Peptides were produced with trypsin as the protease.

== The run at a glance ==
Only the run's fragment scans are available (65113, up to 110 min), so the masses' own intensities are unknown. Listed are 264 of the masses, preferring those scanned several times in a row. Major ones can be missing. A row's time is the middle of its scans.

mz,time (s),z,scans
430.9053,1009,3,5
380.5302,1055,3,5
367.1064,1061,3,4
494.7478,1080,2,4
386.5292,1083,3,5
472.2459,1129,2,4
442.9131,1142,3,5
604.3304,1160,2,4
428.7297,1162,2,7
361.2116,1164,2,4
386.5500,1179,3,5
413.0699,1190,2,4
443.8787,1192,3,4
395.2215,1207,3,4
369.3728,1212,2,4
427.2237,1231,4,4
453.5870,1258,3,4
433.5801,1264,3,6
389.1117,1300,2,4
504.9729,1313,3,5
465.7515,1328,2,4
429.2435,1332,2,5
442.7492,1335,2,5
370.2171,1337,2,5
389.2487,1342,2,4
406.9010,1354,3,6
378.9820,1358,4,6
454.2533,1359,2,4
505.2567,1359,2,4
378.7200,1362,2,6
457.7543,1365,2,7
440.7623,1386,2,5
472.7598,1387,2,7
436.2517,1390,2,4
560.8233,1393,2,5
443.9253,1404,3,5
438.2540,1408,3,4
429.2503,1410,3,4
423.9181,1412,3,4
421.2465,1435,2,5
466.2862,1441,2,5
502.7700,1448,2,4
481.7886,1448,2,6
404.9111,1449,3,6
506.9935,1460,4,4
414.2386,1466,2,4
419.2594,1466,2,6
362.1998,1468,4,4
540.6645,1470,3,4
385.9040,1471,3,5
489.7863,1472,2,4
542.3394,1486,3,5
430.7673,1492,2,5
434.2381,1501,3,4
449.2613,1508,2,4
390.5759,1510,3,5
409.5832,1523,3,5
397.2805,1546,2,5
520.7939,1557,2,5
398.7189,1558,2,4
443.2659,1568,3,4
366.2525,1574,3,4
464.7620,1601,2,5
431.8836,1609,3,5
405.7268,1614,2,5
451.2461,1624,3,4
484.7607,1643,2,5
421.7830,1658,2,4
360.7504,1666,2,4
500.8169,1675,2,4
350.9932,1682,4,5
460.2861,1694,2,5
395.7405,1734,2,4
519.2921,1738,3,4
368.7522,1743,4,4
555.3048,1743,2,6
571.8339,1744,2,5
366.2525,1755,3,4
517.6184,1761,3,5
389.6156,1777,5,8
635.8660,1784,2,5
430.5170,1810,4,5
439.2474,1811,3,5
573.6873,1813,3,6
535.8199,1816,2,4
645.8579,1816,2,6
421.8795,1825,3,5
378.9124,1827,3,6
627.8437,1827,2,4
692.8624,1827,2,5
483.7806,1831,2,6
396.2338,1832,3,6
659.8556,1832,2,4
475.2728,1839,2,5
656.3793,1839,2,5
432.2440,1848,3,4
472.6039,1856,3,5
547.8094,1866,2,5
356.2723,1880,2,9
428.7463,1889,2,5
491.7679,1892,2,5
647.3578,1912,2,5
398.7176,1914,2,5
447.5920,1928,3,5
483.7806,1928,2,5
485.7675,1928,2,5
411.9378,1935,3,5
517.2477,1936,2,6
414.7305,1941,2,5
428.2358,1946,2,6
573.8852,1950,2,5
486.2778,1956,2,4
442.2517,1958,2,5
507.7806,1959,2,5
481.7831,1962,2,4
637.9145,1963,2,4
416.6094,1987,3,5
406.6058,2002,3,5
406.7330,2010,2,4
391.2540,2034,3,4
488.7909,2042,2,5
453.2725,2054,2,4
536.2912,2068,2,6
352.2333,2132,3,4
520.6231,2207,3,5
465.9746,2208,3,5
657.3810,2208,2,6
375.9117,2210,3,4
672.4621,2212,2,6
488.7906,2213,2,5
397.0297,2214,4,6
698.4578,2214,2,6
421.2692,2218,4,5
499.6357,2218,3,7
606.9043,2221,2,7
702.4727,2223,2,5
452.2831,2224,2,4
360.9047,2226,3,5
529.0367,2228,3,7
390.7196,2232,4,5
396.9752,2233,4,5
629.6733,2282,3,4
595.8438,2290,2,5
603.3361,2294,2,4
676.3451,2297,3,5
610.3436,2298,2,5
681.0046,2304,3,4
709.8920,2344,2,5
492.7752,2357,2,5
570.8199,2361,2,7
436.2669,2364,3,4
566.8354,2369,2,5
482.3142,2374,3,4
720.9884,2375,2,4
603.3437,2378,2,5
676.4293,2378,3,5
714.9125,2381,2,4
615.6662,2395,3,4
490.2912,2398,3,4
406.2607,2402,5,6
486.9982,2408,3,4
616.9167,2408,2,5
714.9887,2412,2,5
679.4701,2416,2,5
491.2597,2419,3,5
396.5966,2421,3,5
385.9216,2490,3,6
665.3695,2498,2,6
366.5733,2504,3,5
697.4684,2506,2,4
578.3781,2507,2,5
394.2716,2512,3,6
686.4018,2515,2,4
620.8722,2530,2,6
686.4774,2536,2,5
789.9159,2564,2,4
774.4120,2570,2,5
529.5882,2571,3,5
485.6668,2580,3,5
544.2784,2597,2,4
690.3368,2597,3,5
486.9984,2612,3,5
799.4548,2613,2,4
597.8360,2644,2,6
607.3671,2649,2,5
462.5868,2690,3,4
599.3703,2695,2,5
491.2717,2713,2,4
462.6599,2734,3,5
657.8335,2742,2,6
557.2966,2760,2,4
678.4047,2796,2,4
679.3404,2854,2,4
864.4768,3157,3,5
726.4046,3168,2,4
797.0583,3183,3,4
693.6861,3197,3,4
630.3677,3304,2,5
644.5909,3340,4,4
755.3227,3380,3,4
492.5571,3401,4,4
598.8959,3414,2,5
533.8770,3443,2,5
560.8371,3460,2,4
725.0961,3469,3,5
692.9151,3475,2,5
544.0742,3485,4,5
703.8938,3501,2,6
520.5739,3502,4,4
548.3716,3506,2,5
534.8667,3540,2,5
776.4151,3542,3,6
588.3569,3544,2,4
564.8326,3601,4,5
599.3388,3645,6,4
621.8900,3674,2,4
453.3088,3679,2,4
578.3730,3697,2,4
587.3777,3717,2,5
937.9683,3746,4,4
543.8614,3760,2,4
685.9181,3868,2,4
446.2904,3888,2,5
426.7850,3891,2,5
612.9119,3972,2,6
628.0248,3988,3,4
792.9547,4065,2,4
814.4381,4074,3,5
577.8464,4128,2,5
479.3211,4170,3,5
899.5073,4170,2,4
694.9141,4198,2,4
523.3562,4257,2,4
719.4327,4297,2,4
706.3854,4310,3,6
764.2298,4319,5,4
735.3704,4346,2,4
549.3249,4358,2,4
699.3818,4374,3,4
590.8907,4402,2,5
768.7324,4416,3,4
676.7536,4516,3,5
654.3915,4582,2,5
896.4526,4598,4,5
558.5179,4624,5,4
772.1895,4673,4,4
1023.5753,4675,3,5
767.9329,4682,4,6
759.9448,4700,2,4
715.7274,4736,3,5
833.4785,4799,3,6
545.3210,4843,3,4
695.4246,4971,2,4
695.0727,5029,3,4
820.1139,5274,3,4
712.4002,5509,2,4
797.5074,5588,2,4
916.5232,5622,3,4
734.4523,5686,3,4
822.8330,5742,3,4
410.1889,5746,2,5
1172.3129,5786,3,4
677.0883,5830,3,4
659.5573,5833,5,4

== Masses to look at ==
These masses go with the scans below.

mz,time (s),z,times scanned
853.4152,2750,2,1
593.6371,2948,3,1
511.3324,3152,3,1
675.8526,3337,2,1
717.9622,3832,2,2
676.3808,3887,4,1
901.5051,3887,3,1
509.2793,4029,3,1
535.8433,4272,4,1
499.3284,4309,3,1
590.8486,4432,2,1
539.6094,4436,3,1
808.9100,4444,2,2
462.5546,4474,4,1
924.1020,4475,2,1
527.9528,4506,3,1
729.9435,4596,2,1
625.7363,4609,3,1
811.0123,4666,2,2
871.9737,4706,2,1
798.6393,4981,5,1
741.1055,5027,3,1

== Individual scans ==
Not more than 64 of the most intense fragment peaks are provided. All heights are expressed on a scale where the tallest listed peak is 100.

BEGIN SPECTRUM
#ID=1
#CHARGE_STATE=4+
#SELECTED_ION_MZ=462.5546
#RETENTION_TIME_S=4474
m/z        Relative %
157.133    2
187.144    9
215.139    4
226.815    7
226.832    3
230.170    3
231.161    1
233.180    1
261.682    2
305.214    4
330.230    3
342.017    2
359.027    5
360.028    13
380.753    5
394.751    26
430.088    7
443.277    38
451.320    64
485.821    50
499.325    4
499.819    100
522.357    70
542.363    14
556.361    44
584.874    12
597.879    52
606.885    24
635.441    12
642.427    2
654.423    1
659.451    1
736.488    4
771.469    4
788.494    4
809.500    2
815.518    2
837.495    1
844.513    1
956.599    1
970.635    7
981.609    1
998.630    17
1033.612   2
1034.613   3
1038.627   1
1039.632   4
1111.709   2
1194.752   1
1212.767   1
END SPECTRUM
Peak annotations: y1 +K[TMTpro] at 451.320; y2 +A at 522.357; y2++ at 261.682; y3 +L at 635.441; y4 +T at 736.488; b1++ +[TMTpro]-R at 231.161; b3 +VV at 659.451; b3++ at 330.230; b4 +E at 788.494; b4++ at 394.751; b5++ +P at 443.277; b6 +L at 998.630; b6++ at 499.819; b7 +I at 1111.709; b7++ at 556.361; b8 +T at 1212.767; b8++ at 606.885; b3-NH3 at 642.427; b4-NH3 at 771.469; b6-NH3 at 981.609; b8-H2O at 1194.752; b8-H2O++ at 597.879; b9-H2O++ at 654.423; a6 at 970.635; internal-IT-CO at 187.144; internal-IT at 215.139; whole tag at 305.214
Candidate sequences:
#1 [TMTpro]-RVVEPLITLAK[TMTpro]: 99%

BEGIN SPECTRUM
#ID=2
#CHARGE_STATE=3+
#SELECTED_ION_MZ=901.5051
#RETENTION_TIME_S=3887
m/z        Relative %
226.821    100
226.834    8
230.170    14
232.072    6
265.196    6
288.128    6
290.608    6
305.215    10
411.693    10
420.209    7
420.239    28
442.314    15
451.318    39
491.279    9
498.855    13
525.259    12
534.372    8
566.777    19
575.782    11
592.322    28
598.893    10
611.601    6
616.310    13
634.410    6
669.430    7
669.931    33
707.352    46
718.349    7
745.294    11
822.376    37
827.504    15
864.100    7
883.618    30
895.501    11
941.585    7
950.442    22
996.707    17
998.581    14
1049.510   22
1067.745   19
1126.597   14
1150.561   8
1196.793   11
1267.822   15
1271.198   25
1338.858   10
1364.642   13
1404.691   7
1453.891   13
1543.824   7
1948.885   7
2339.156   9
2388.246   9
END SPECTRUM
Peak annotations: y1 +K[TMTpro] at 451.318; y2 +K[TMTpro] at 883.618; y2++ at 442.314; y3 +I at 996.707; y3++ at 498.855; y4 +A at 1067.745; y4++ at 534.372; y5 +E at 1196.793; y5++ at 598.893; y6 +A at 1267.822; y6++ at 634.410; y7 +A at 1338.858; y7++ at 669.931; y8 +D at 1453.891; y10++ +TV at 827.504; y13++ +DQV at 998.581; b1 +[TMTpro]-D at 420.239; b2 +A at 491.279; b3 +T at 592.322; b4 +N[Deamidated] at 707.352; b5 +D at 822.376; b6 +Q at 950.442; b7 +V at 1049.510; b8 +T at 1150.561; b10 +VD at 1364.642; b16++ at 1126.597; precursor-H2O+++ at 895.501; whole tag at 305.215
Candidate sequences:
#1 [TMTpro]-DATN[Deamidated]DQVTVDAAEAIK[TMTpro]K[TMTpro]: 99%

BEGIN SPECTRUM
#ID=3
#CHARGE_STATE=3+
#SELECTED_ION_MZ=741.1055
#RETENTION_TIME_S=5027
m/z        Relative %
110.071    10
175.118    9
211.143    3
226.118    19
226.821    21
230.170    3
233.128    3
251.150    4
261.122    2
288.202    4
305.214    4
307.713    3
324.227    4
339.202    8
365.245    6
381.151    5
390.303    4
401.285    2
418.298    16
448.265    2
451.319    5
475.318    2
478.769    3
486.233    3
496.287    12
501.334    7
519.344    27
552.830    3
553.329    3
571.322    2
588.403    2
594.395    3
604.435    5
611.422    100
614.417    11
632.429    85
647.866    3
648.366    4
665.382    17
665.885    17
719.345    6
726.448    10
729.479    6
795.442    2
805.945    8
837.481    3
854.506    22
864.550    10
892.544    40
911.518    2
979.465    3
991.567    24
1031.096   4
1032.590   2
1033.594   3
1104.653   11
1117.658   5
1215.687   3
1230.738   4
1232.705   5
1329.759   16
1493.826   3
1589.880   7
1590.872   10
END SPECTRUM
Peak annotations: y1 +R at 175.118; y2 +I at 288.202; y3 +I at 401.285; y5 +PL at 611.422; y6 +D at 726.448; y7 +Q at 854.506; y8 +H at 991.567; y8++ at 496.287; y9 +L at 1104.653; y9++ at 552.830; y10 +Q at 1232.705; y11 +P at 1329.759; y11++ at 665.382; y13 +PY at 1589.880; y13++ at 795.442; b1 +[TMTpro]-L at 418.298; b2 +T at 519.344; b3 +L at 632.429; b4 +P at 729.479; b5 +Y at 892.544; b7 +PQ at 1117.658; b8 +L at 1230.738; b11++ +HQD at 805.945; y5-NH3 at 594.395; y7-NH3 at 837.481; y10-NH3 at 1215.687; b2-H2O at 501.334; b3-H2O at 614.417; a1 at 390.303; a3 at 604.435; a5 at 864.550; internal-LP at 211.143; internal-PQ at 226.118; internal-PY-CO at 233.128; internal-LH at 251.150; internal-PY at 261.122; internal-PLI at 324.227; internal-PQL at 339.202; internal-HQD at 381.151; internal-PYPQ at 486.233; internal-PQLHQD at 719.345; H immonium at 110.071; whole tag at 305.214; y9++ M+1 at 553.329; y11++ M+1 at 665.885; y13 M+1 at 1590.872
Candidate sequences:
#1 [TMTpro]-LTLPYPQLHQDPLIIR: 99%

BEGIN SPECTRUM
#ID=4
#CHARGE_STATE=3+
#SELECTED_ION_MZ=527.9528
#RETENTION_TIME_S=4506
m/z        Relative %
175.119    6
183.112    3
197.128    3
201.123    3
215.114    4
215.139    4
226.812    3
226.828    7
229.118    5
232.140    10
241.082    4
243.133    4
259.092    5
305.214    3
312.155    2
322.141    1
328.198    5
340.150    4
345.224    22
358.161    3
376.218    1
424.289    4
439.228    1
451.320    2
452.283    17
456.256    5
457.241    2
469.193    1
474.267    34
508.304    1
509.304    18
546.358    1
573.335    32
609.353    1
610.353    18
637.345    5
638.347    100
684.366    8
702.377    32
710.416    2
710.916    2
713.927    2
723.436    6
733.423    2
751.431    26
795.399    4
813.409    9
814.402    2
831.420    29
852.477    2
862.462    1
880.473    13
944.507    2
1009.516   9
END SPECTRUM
Peak annotations: y1 +R at 175.119; y2 +G at 232.140; y3 +L at 345.224; y4 +E at 474.267; y5 +V at 573.335; y6 +E at 702.377; y7 +E at 831.420; y8 +I at 944.507; b1 +[TMTpro]-F at 452.283; b2 +G at 509.304; b3 +E at 638.347; b4 +I at 751.431; b5 +E at 880.473; b6 +E at 1009.516; y2-NH3 at 215.114; y3-NH3 at 328.198; y4-H2O at 456.256; y4-NH3 at 457.241; y6-H2O at 684.366; y7-H2O at 813.409; b4-H2O at 733.423; b5-H2O at 862.462; a1 at 424.289; a3 at 610.353; a4 at 723.436; a5 at 852.477; internal-EV-CO at 201.123; internal-EI-CO at 215.139; internal-EV at 229.118; internal-EE-H2O at 241.082; internal-EI at 243.133; internal-EE at 259.092; internal-EEV-H2O at 340.150; internal-EEV at 358.161; whole tag at 305.214
Candidate sequences:
#1 [TMTpro]-FGEIEEVELGR: 99%

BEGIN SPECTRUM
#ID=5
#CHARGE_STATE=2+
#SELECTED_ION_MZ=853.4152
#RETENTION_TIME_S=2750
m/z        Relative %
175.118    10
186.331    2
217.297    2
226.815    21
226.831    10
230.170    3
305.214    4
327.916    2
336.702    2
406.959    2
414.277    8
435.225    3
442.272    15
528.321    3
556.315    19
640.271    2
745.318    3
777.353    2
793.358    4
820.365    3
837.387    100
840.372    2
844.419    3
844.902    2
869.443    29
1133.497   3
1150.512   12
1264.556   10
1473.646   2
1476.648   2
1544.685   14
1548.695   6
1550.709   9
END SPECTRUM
Peak annotations: y1 +R at 175.118; y6 at 837.387; y9 +PTD at 1150.512; y10 +N at 1264.556; b1 +[TMTpro]-H at 442.272; b2 +N at 556.315; b5 +PTD at 869.443; b5++ at 435.225; y6-NH3 at 820.365; y9-NH3 at 1133.497; a1 at 414.277; a2 at 528.321; precursor-NH3++ at 844.902; whole tag at 305.214
Candidate sequences:
#1 [TMTpro]-HNPTDPTWYDR: 90%

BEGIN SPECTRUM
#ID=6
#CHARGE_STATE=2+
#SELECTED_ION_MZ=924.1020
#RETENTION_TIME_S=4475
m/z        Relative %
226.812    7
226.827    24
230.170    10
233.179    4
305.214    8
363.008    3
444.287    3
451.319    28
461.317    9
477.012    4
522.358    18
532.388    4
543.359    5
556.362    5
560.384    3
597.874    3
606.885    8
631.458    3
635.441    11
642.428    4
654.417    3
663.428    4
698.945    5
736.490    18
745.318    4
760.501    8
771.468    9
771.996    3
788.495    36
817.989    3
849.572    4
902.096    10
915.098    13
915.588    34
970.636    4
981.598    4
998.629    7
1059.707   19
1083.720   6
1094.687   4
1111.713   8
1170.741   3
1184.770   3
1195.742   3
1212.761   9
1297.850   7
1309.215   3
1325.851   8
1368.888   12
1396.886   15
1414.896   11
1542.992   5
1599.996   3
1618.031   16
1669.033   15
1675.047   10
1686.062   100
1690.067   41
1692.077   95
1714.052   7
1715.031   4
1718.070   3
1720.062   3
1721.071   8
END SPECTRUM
The same neutral mass as scan 1, at another charge and at about the same time. Shared peaks include scan 1's b7, b7++, b8, b8++, y1, y2, y3 and y4.
Peak annotations: y1 +K[TMTpro] at 451.319; y2 +A at 522.358; y3 +L at 635.441; y4 +T at 736.490; y5 +I at 849.572; y7 +PL at 1059.707; b1 +[TMTpro]-R at 461.317; b2 +V at 560.384; b4 +VE at 788.495; b6 +PL at 998.629; b7 +I at 1111.713; b7++ at 556.362; b8 +T at 1212.761; b8++ at 606.885; b9 +L at 1325.851; b9++ at 663.428; b10 +A at 1396.886; b10++ at 698.945; y8-H2O at 1170.741; y10-H2O at 1368.888; b2-NH3 at 543.359; b3-NH3 at 642.428; b4-NH3 at 771.468; b6-NH3 at 981.598; b7-NH3 at 1094.687; b8-NH3 at 1195.742; b8-H2O++ at 597.874; b9-H2O++ at 654.417; a2 at 532.388; a3 at 631.458; a4 at 760.501; a6 at 970.636; a7 at 1083.720; a8 at 1184.770; a9 at 1297.850; precursor-H2O++ at 915.098; precursor-NH3++ at 915.588; whole tag at 305.214
Candidate sequences:
#1 [TMTpro]-RVVEPLITLAK[TMTpro]: 99%

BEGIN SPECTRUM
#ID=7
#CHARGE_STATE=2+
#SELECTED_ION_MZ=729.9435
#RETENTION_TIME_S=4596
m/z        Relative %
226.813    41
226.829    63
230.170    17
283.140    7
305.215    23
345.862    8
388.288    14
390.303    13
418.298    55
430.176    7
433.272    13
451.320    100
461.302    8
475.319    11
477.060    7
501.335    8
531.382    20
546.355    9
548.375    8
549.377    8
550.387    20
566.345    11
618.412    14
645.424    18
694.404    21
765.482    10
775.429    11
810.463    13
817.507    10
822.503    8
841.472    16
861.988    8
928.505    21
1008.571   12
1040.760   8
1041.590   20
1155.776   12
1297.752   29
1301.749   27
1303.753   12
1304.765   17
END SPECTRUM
Peak annotations: y1 +K[TMTpro] at 451.320; y2 +D at 566.345; y4 +GA at 694.404; y5 +F at 841.472; y6 +S at 928.505; y7 +L at 1041.590; b1 +[TMTpro]-I at 418.298; b2 +L at 531.382; b3 +S at 618.412; b4 +F at 765.482; b5 +G at 822.503; b7 +AD at 1008.571; a1 at 390.303; whole tag at 305.215
Candidate sequences:
#1 [TMTpro]-ILSFGADK[TMTpro]: 99%

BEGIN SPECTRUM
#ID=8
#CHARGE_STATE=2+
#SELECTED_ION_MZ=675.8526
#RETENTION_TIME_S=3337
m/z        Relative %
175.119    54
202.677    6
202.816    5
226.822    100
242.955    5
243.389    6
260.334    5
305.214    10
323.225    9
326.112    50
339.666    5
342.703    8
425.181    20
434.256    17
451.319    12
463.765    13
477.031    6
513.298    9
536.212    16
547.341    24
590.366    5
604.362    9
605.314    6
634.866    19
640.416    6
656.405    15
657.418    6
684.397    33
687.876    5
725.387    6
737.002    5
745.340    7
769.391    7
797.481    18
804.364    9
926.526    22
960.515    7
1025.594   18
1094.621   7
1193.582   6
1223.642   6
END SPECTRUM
Peak annotations: no ion series assigned
Candidate sequences: unidentified

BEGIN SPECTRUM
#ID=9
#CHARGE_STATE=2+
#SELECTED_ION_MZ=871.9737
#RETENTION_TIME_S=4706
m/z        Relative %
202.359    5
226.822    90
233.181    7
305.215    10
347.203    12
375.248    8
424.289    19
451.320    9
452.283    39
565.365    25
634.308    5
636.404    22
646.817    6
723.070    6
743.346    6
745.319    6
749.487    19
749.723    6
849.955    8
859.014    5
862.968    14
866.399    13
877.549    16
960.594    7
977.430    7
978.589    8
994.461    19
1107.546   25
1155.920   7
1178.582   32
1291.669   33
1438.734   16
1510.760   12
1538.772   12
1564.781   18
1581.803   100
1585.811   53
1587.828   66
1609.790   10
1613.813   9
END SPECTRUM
Peak annotations: y3 +TAR at 347.203; y6 +GTE at 634.308; y8 +TM at 866.399; y9 +Q at 994.461; y10 +L at 1107.546; y11 +A at 1178.582; y12 +L at 1291.669; b1 +[TMTpro]-F at 452.283; b2 +L at 565.365; b3 +A at 636.404; b4 +L at 749.487; b5 +Q at 877.549; b6 +T at 978.589; y9-NH3 at 977.430; a1 at 424.289; precursor-H2O++ at 862.968; whole tag at 305.215
Candidate sequences:
#1 [TMTpro]-FLALQTMGTETAR: 99%

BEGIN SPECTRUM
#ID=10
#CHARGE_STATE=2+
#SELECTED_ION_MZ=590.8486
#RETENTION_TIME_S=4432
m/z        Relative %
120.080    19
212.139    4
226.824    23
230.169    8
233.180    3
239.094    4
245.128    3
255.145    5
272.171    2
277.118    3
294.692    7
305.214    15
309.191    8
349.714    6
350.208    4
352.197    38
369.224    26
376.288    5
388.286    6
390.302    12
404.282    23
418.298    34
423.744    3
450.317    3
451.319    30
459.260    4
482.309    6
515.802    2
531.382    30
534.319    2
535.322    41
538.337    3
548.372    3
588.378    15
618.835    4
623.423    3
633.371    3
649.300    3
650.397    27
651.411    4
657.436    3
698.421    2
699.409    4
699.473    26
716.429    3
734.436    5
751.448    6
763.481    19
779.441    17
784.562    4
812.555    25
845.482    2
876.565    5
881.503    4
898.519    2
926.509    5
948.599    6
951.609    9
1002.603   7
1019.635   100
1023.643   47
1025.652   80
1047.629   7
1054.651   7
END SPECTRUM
Peak annotations: no ion series assigned
Candidate sequences: no reliable match
Part of the spectrum fits: [TMTpro]-ILPALPPR [z=2] - y2 at 272.171; y3 at 369.224; y4 at 482.309; b2 at 531.382; y6 at 650.397; b4 at 699.473; y7 at 763.481; b5 at 812.555

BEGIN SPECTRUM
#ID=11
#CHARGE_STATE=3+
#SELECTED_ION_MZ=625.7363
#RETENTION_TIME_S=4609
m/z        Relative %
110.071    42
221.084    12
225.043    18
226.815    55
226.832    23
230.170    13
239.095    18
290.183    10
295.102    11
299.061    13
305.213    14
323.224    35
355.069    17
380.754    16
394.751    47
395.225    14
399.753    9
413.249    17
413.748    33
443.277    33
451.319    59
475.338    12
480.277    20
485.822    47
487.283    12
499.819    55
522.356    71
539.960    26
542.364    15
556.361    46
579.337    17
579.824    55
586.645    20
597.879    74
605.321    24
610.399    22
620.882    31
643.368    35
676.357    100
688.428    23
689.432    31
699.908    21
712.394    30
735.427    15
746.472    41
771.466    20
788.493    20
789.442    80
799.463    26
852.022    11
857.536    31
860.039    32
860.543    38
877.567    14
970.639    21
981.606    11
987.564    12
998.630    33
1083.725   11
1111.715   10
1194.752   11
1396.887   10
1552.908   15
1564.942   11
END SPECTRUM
Relative to scan 6, this peptide measures about 28.00 Da heavier. The peaks in common include scan 6's b4, b6, b7, b7++, y1 and y2. Moved by the same mass, divided by the ion's charge: scan 6's b8++ to 620.882, y5 to 877.567.
Peak annotations: y1 +K[TMTpro] at 451.319; y2 +A at 522.356; y5 +IT[Formyl]L at 877.567; b4 at 788.493; b4++ at 394.751; b5++ +P at 443.277; b6 +L at 998.630; b6++ at 499.819; b7 +I at 1111.715; b7++ at 556.361; b8++ +T[Formyl] at 620.882; y4-H2O at 746.472; y5-NH3 at 860.543; b4-NH3 at 771.466; b6-NH3 at 981.606; a6 at 970.639; a7 at 1083.725; whole tag at 305.213
Candidate sequences:
#1 [TMTpro]-RVVEPLIT[Formyl]LAK[TMTpro]: 90%

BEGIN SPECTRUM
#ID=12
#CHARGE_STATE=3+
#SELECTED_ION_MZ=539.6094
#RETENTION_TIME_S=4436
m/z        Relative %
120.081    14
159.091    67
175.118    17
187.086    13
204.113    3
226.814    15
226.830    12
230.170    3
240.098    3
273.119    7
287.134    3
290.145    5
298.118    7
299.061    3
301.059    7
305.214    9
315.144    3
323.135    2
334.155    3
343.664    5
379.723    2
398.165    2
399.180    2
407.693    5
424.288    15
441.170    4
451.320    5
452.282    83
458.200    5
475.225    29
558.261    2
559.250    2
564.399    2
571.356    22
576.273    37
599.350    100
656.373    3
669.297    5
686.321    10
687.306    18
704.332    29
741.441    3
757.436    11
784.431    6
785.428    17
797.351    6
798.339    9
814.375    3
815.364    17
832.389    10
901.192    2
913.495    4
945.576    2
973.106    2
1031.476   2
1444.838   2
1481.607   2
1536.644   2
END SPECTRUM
Peak annotations: y1 +R at 175.118; y2 +D at 290.145; y4 +GQ at 475.225; y5 +T at 576.273; y6 +Q at 704.332; y7 +Q at 832.389; b1 +[TMTpro]-F at 452.282; b2 +F at 599.350; b3 +W at 785.428; b4 +Q at 913.495; y2-NH3 at 273.119; y4-NH3 at 458.200; y5-H2O at 558.261; y5-NH3 at 559.250; y6-H2O at 686.321; y6-NH3 at 687.306; y6-H2O++ at 343.664; y7-H2O at 814.375; y7-NH3 at 815.364; y7-H2O++ at 407.693; a1 at 424.288; a2 at 571.356; a3 at 757.436; internal-QTG at 287.134; internal-WQ at 315.144; internal-FW at 334.155; F immonium at 120.081; W immonium at 159.091; whole tag at 305.214
Candidate sequences:
#1 [TMTpro]-FFWQQTGQDR: 99%

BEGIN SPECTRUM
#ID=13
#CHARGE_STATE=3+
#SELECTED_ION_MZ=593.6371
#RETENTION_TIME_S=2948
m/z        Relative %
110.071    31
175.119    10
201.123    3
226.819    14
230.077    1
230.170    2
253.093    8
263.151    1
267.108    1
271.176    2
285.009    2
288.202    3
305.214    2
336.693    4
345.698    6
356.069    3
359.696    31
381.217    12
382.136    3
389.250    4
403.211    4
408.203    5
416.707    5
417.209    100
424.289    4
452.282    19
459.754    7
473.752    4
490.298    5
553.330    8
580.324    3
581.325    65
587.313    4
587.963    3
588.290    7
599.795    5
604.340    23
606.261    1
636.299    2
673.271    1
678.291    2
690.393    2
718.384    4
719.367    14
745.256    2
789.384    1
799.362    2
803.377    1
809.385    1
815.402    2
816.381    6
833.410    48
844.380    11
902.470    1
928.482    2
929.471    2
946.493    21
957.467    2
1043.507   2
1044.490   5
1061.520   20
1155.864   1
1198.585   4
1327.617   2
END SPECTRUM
Peak annotations: y1 +R at 175.119; y2 +I at 288.202; y3 +T at 389.250; y4 +T at 490.298; y5 +N at 604.340; y6 +D at 719.367; y9 +DIN at 1061.520; y10 +H at 1198.585; y10++ at 599.795; y11 +E at 1327.617; b1 +[TMTpro]-F at 452.282; b2 +E at 581.325; b3 +H at 718.384; b3++ at 359.696; b4 +D at 833.410; b4++ at 417.209; b5 +I at 946.493; b5++ at 473.752; b7++ +ND at 588.290; y2-NH3 at 271.176; y5-NH3 at 587.313; y7-NH3 at 816.381; y8-NH3 at 929.471; y9-NH3 at 1044.490; b4-H2O at 815.402; b4-H2O++ at 408.203; b5-H2O at 928.482; b6-NH3 at 1043.507; b8-H2O++ at 636.299; a1 at 424.289; a2 at 553.330; a3 at 690.393; precursor-NH3+++ at 587.963; internal-ND at 230.077; internal-HD at 253.093; internal-EH at 267.108; internal-EHD at 382.136; H immonium at 110.071; whole tag at 305.214
Candidate sequences:
#1 [TMTpro]-FEHDINDNTTIR: 99%

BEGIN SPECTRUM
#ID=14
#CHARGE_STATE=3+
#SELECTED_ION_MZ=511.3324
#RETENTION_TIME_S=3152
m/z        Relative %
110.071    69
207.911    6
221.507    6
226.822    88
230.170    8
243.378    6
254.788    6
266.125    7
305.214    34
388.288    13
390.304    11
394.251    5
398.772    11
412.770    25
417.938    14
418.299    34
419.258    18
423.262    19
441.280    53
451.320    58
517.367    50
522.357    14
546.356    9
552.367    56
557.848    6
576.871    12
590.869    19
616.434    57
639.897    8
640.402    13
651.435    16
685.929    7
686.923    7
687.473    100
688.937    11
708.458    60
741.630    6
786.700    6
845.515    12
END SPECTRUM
Peak annotations: y1 +K[TMTpro] at 451.320; y2 +T at 552.367; y3 +V at 651.435; y4 +G at 708.458; y5 +H at 845.515; y5++ at 423.262; y8++ +VVA at 557.848; b1 +[TMTpro]-I at 418.299; b2 +V at 517.367; b3 +V at 616.434; b4 +A at 687.473; b5++ +H at 412.770; b6++ +G at 441.280; a1 at 390.304; internal-AHG at 266.125; H immonium at 110.071; whole tag at 305.214
Candidate sequences:
#1 [TMTpro]-IVVAHGVTK[TMTpro]: 99%

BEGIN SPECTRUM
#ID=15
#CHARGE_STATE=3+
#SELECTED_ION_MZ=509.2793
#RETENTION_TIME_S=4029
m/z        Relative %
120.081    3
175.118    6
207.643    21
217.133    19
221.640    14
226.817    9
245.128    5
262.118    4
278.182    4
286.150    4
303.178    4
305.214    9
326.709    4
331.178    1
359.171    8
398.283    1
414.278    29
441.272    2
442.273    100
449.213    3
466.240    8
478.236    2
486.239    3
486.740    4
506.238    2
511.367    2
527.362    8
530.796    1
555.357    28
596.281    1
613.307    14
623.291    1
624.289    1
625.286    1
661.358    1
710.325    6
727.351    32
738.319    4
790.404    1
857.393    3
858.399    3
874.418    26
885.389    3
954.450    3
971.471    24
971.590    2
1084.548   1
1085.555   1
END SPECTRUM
Peak annotations: y1 +R at 175.118; y2 +Q at 303.178; y3 +Y at 466.240; y4 +F at 613.307; y5 +N at 727.351; y6 +F at 874.418; y7 +P at 971.471; y7++ at 486.239; y8 +L at 1084.548; b1 +[TMTpro]-H at 442.273; b1++ at 221.640; b2 +L at 555.357; b2++ at 278.182; b3++ +P at 326.709; b6++ +FNF at 530.796; y2-NH3 at 286.150; y3-NH3 at 449.213; y4-NH3 at 596.281; y5-NH3 at 710.325; y6-NH3 at 857.393; y7-NH3 at 954.450; a1 at 414.278; a2 at 527.362; internal-PF-CO at 217.133; internal-PF at 245.128; internal-FN at 262.118; internal-PFN at 359.171; internal-PFNF at 506.238; F immonium at 120.081; whole tag at 305.214; y8 M+1 at 1085.555
Candidate sequences:
#1 [TMTpro]-HLPFNFYQR: 99%

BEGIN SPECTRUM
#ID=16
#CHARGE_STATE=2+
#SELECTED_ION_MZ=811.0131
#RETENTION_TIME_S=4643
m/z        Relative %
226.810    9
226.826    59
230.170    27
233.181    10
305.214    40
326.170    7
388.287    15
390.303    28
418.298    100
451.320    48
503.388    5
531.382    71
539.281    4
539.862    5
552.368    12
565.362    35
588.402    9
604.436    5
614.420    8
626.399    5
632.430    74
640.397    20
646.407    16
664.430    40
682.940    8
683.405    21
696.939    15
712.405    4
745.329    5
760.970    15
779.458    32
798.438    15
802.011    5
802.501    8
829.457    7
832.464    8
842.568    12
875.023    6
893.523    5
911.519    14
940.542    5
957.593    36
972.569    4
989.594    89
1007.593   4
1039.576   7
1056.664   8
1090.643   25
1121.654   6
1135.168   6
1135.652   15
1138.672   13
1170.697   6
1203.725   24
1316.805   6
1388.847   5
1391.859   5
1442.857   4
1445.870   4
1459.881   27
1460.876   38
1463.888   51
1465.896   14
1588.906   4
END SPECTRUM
Peak annotations: y1 +K[TMTpro] at 451.320; y2 +N at 565.362; y3 +V at 664.430; y4 +D at 779.458; y6 +PI at 989.594; y7 +T at 1090.643; y8 +L at 1203.725; b1 +[TMTpro]-L at 418.298; b2 +L at 531.382; b3 +T at 632.430; b5 +PI at 842.568; b6 +D at 957.593; b7 +V at 1056.664; b8 +N at 1170.697; y6-NH3 at 972.569; b3-H2O at 614.420; a1 at 390.303; a2 at 503.388; a3 at 604.436; precursor-H2O++ at 802.011; precursor-NH3++ at 802.501; internal-PID at 326.170; internal-PIDVN at 539.281; whole tag at 305.214
Candidate sequences:
#1 [TMTpro]-LLTPIDVNK[TMTpro]: 99%
Probably mixed in: [TMTpro]-LLDK[TMTpro]SNLQLDMTK[TMTpro] [z=3] - y2 at 552.368; b3 at 646.407; y3 at 683.405; y4 at 798.438; y5 at 911.519; y6 at 1039.576

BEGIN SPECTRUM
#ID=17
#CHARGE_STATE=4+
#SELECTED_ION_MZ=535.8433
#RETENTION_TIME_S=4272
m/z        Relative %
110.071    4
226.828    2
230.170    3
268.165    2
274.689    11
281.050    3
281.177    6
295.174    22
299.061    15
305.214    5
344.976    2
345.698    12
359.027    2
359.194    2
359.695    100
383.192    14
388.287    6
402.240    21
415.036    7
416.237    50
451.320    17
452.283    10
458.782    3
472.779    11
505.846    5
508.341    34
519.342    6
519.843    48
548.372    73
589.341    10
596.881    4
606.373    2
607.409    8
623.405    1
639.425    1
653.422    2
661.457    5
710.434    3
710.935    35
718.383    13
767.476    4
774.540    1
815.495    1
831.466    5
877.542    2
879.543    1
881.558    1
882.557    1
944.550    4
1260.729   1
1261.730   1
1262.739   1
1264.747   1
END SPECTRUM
Peak annotations: y1 +K[TMTpro] at 451.320; y2 +G at 508.341; y3 +V at 607.409; b3 +[TMTpro]-STL at 606.373; b4++ +K[TMTpro] at 519.843; b6++ +PG at 596.881; b7++ +L at 653.422; b8++ +D at 710.935; b9++ +L at 767.476; internal-PGL at 268.165; internal-PGLD at 383.192; whole tag at 305.214
Candidate sequences:
#1 [TMTpro]-STLK[TMTpro]PGLDLVGK[TMTpro]: 99%
Probably mixed in: [TMTpro]-FHEILIPK[TMTpro] [z=3] - y2 at 548.372; b2 at 589.341; y3 at 661.457; b3 at 718.383; y4 at 774.540; b4 at 831.466; b5 at 944.550

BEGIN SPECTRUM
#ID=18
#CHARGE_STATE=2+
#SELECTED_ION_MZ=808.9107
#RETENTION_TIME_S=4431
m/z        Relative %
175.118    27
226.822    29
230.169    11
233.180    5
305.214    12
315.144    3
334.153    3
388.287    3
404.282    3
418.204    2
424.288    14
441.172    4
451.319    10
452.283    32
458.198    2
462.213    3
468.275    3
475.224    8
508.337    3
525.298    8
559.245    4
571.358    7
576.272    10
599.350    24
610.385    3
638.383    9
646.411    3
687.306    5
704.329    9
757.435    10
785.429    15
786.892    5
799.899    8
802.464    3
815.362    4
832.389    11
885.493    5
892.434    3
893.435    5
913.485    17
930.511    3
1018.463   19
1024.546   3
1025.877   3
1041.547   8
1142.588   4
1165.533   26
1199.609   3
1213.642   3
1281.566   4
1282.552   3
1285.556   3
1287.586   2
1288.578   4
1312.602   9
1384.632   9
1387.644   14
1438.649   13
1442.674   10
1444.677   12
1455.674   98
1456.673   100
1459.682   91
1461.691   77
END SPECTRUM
The same neutral mass as scan 12, in a different charge state and at about the same time. Shared peaks include that scan's b2, b3, b4, y1, y4, y5, y6 and y7.
Peak annotations: y1 +R at 175.118; y3 +QD at 418.204; y4 +G at 475.224; y5 +T at 576.272; y6 +Q at 704.329; y7 +Q at 832.389; y8 +W at 1018.463; y9 +F at 1165.533; b1 +[TMTpro]-F at 452.283; b2 +F at 599.350; b3 +W at 785.429; b4 +Q at 913.485; b5 +Q at 1041.547; b6 +T at 1142.588; b7 +G at 1199.609; y4-NH3 at 458.198; y5-NH3 at 559.245; y6-NH3 at 687.306; y7-NH3 at 815.362; a1 at 424.288; a2 at 571.358; a3 at 757.435; a4 at 885.493; precursor-H2O++ at 799.899; internal-FWQ at 462.213; whole tag at 305.214
Candidate sequences:
#1 [TMTpro]-FFWQQTGQDR: 99%

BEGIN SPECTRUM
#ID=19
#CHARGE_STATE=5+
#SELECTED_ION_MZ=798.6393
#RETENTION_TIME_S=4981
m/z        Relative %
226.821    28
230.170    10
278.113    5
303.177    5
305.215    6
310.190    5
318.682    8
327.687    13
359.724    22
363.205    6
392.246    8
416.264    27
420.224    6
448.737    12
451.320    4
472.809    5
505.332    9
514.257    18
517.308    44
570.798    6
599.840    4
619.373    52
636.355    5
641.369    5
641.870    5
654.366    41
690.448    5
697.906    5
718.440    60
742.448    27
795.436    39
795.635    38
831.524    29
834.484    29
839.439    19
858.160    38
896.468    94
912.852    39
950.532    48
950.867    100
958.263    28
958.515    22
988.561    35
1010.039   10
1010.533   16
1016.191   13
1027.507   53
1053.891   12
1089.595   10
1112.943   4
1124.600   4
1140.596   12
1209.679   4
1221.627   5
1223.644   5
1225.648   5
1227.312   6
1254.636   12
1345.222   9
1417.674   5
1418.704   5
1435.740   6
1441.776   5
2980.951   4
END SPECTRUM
Peak annotations: y2 +QR at 303.177; y3 +L at 416.264; y4 +T at 517.308; y5 +H at 654.366; y5++ at 327.687; y6++ +A at 363.205; y7 +N at 839.439; y7++ at 420.224; y8 +G at 896.468; y8++ at 448.737; y9 +M at 1027.507; y9++ at 514.257; y10 +L at 1140.596; y10++ at 570.798; y11 +N at 1254.636; b1 +[TMTpro]-S at 392.246; b2 +L at 505.332; b3 +N at 619.373; b4 +V at 718.440; b5 +L at 831.524; b12+++ at 742.448; b14+++ +FE at 834.484; b15+++ +A at 858.160; b17+++ +YN at 950.532; y5-H2O at 636.355; y5-H2O++ at 318.682; a4 at 690.448; internal-YN at 278.113; whole tag at 305.215; b17+++ M+1 at 950.867
Candidate sequences:
#1 [TMTpro]-SLNVLLGK[TMTpro]DEK[TMTpro]DFEAYNLMGNAHTLQR: 99%

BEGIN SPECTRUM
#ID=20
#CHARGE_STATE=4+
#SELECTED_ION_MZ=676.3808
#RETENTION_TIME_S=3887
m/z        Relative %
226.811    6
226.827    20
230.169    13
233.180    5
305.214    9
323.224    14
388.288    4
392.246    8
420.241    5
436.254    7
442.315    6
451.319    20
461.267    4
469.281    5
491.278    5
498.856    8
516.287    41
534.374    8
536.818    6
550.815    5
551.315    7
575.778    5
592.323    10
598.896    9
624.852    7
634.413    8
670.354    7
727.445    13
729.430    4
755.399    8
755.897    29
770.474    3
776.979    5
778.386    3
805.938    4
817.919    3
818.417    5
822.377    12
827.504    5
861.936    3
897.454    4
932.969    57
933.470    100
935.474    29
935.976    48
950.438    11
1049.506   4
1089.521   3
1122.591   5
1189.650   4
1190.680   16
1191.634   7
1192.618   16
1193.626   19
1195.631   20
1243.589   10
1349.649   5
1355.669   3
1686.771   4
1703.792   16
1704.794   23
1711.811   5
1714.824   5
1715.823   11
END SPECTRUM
The same neutral mass as scan 2, at another charge and at about the same time. Recurring here: scan 2's b7, y1, y2++, y3++, y4++, y5++, y6++ and y10++.
Peak annotations: y1 +K[TMTpro] at 451.319; y2++ +K[TMTpro] at 442.315; y3++ +I at 498.856; y4++ +A at 534.374; y5++ +E at 598.896; y6++ +A at 634.413; y8++ +DA at 727.445; y9++ +V at 776.979; y10++ +T at 827.504; b1 +[TMTpro]-D at 420.241; b2 +A at 491.278; b3 +T at 592.323; b5 +N[Deamidated]D at 822.377; b6 +Q at 950.438; b7 +V at 1049.506; a1 at 392.246; whole tag at 305.214
Candidate sequences:
#1 [TMTpro]-DATN[Deamidated]DQVTVDAAEAIK[TMTpro]K[TMTpro]: 95%

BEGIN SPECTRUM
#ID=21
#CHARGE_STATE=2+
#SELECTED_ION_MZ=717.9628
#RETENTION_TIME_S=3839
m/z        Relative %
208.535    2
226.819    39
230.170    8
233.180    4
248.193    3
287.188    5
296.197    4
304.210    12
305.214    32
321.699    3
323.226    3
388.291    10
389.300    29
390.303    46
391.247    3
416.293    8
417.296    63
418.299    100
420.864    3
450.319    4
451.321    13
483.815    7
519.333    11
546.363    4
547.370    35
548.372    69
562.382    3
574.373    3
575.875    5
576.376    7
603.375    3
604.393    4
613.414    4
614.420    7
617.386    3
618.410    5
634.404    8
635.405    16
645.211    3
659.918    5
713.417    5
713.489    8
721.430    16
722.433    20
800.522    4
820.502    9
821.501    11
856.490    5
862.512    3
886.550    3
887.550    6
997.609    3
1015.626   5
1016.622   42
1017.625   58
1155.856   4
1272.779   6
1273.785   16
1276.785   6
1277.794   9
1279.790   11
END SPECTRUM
Peak annotations: y1 +K[TMTpro] at 451.321; y2 +P at 548.372; y3 +S at 635.405; y4 +S at 722.433; y5 +V at 821.501; y7 +PV at 1017.625; b1 +[TMTpro]-I at 418.299; b3 +PV at 614.420; b4 +V at 713.489; b5 +S at 800.522; b6 +S at 887.550; a1 at 390.303; internal-PVV at 296.197; whole tag at 305.214
Candidate sequences:
#1 [TMTpro]-IPVVSSPK[TMTpro]: 99%

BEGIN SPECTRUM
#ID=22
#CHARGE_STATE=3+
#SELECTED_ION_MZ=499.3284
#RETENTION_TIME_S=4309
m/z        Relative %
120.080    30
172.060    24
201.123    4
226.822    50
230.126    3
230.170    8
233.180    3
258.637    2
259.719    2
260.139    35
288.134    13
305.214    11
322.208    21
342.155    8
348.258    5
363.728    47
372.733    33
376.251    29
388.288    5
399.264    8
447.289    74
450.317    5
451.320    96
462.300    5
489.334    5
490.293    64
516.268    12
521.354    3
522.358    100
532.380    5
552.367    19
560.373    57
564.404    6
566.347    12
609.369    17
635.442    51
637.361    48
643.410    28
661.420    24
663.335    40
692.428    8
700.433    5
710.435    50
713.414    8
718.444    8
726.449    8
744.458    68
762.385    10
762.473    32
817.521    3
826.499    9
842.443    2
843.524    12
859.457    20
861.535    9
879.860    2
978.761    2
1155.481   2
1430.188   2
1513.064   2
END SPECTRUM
Peak annotations: no ion series assigned
Candidate sequences: no confident match

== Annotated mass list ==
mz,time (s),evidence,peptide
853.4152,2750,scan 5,[TMTpro]-HNPTDPTWYDR
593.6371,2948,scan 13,[TMTpro]-FEHDINDNTTIR
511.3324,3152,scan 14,[TMTpro]-IVVAHGVTK[TMTpro]
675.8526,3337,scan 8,unassigned
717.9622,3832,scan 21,[TMTpro]-IPVVSSPK[TMTpro]
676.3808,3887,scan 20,[TMTpro]-DATN[Deamidated]DQVTVDAAEAIK[TMTpro]K[TMTpro]
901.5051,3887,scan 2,[TMTpro]-DATN[Deamidated]DQVTVDAAEAIK[TMTpro]K[TMTpro]
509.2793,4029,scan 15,[TMTpro]-HLPFNFYQR
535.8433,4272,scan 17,[TMTpro]-STLK[TMTpro]PGLDLVGK[TMTpro]
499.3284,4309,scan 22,unassigned
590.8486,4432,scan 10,unassigned
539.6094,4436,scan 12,[TMTpro]-FFWQQTGQDR
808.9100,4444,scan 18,[TMTpro]-FFWQQTGQDR
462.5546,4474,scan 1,[TMTpro]-RVVEPLITLAK[TMTpro]
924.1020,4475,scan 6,[TMTpro]-RVVEPLITLAK[TMTpro]
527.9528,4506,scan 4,[TMTpro]-FGEIEEVELGR
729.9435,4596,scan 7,[TMTpro]-ILSFGADK[TMTpro]
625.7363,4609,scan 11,[TMTpro]-RVVEPLIT[Formyl]LAK[TMTpro]
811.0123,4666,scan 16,[TMTpro]-LLTPIDVNK[TMTpro]
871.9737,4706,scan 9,[TMTpro]-FLALQTMGTETAR
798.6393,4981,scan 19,[TMTpro]-SLNVLLGK[TMTpro]DEK[TMTpro]DFEAYNLMGNAHTLQR
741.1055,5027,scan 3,[TMTpro]-LTLPYPQLHQDPLIIR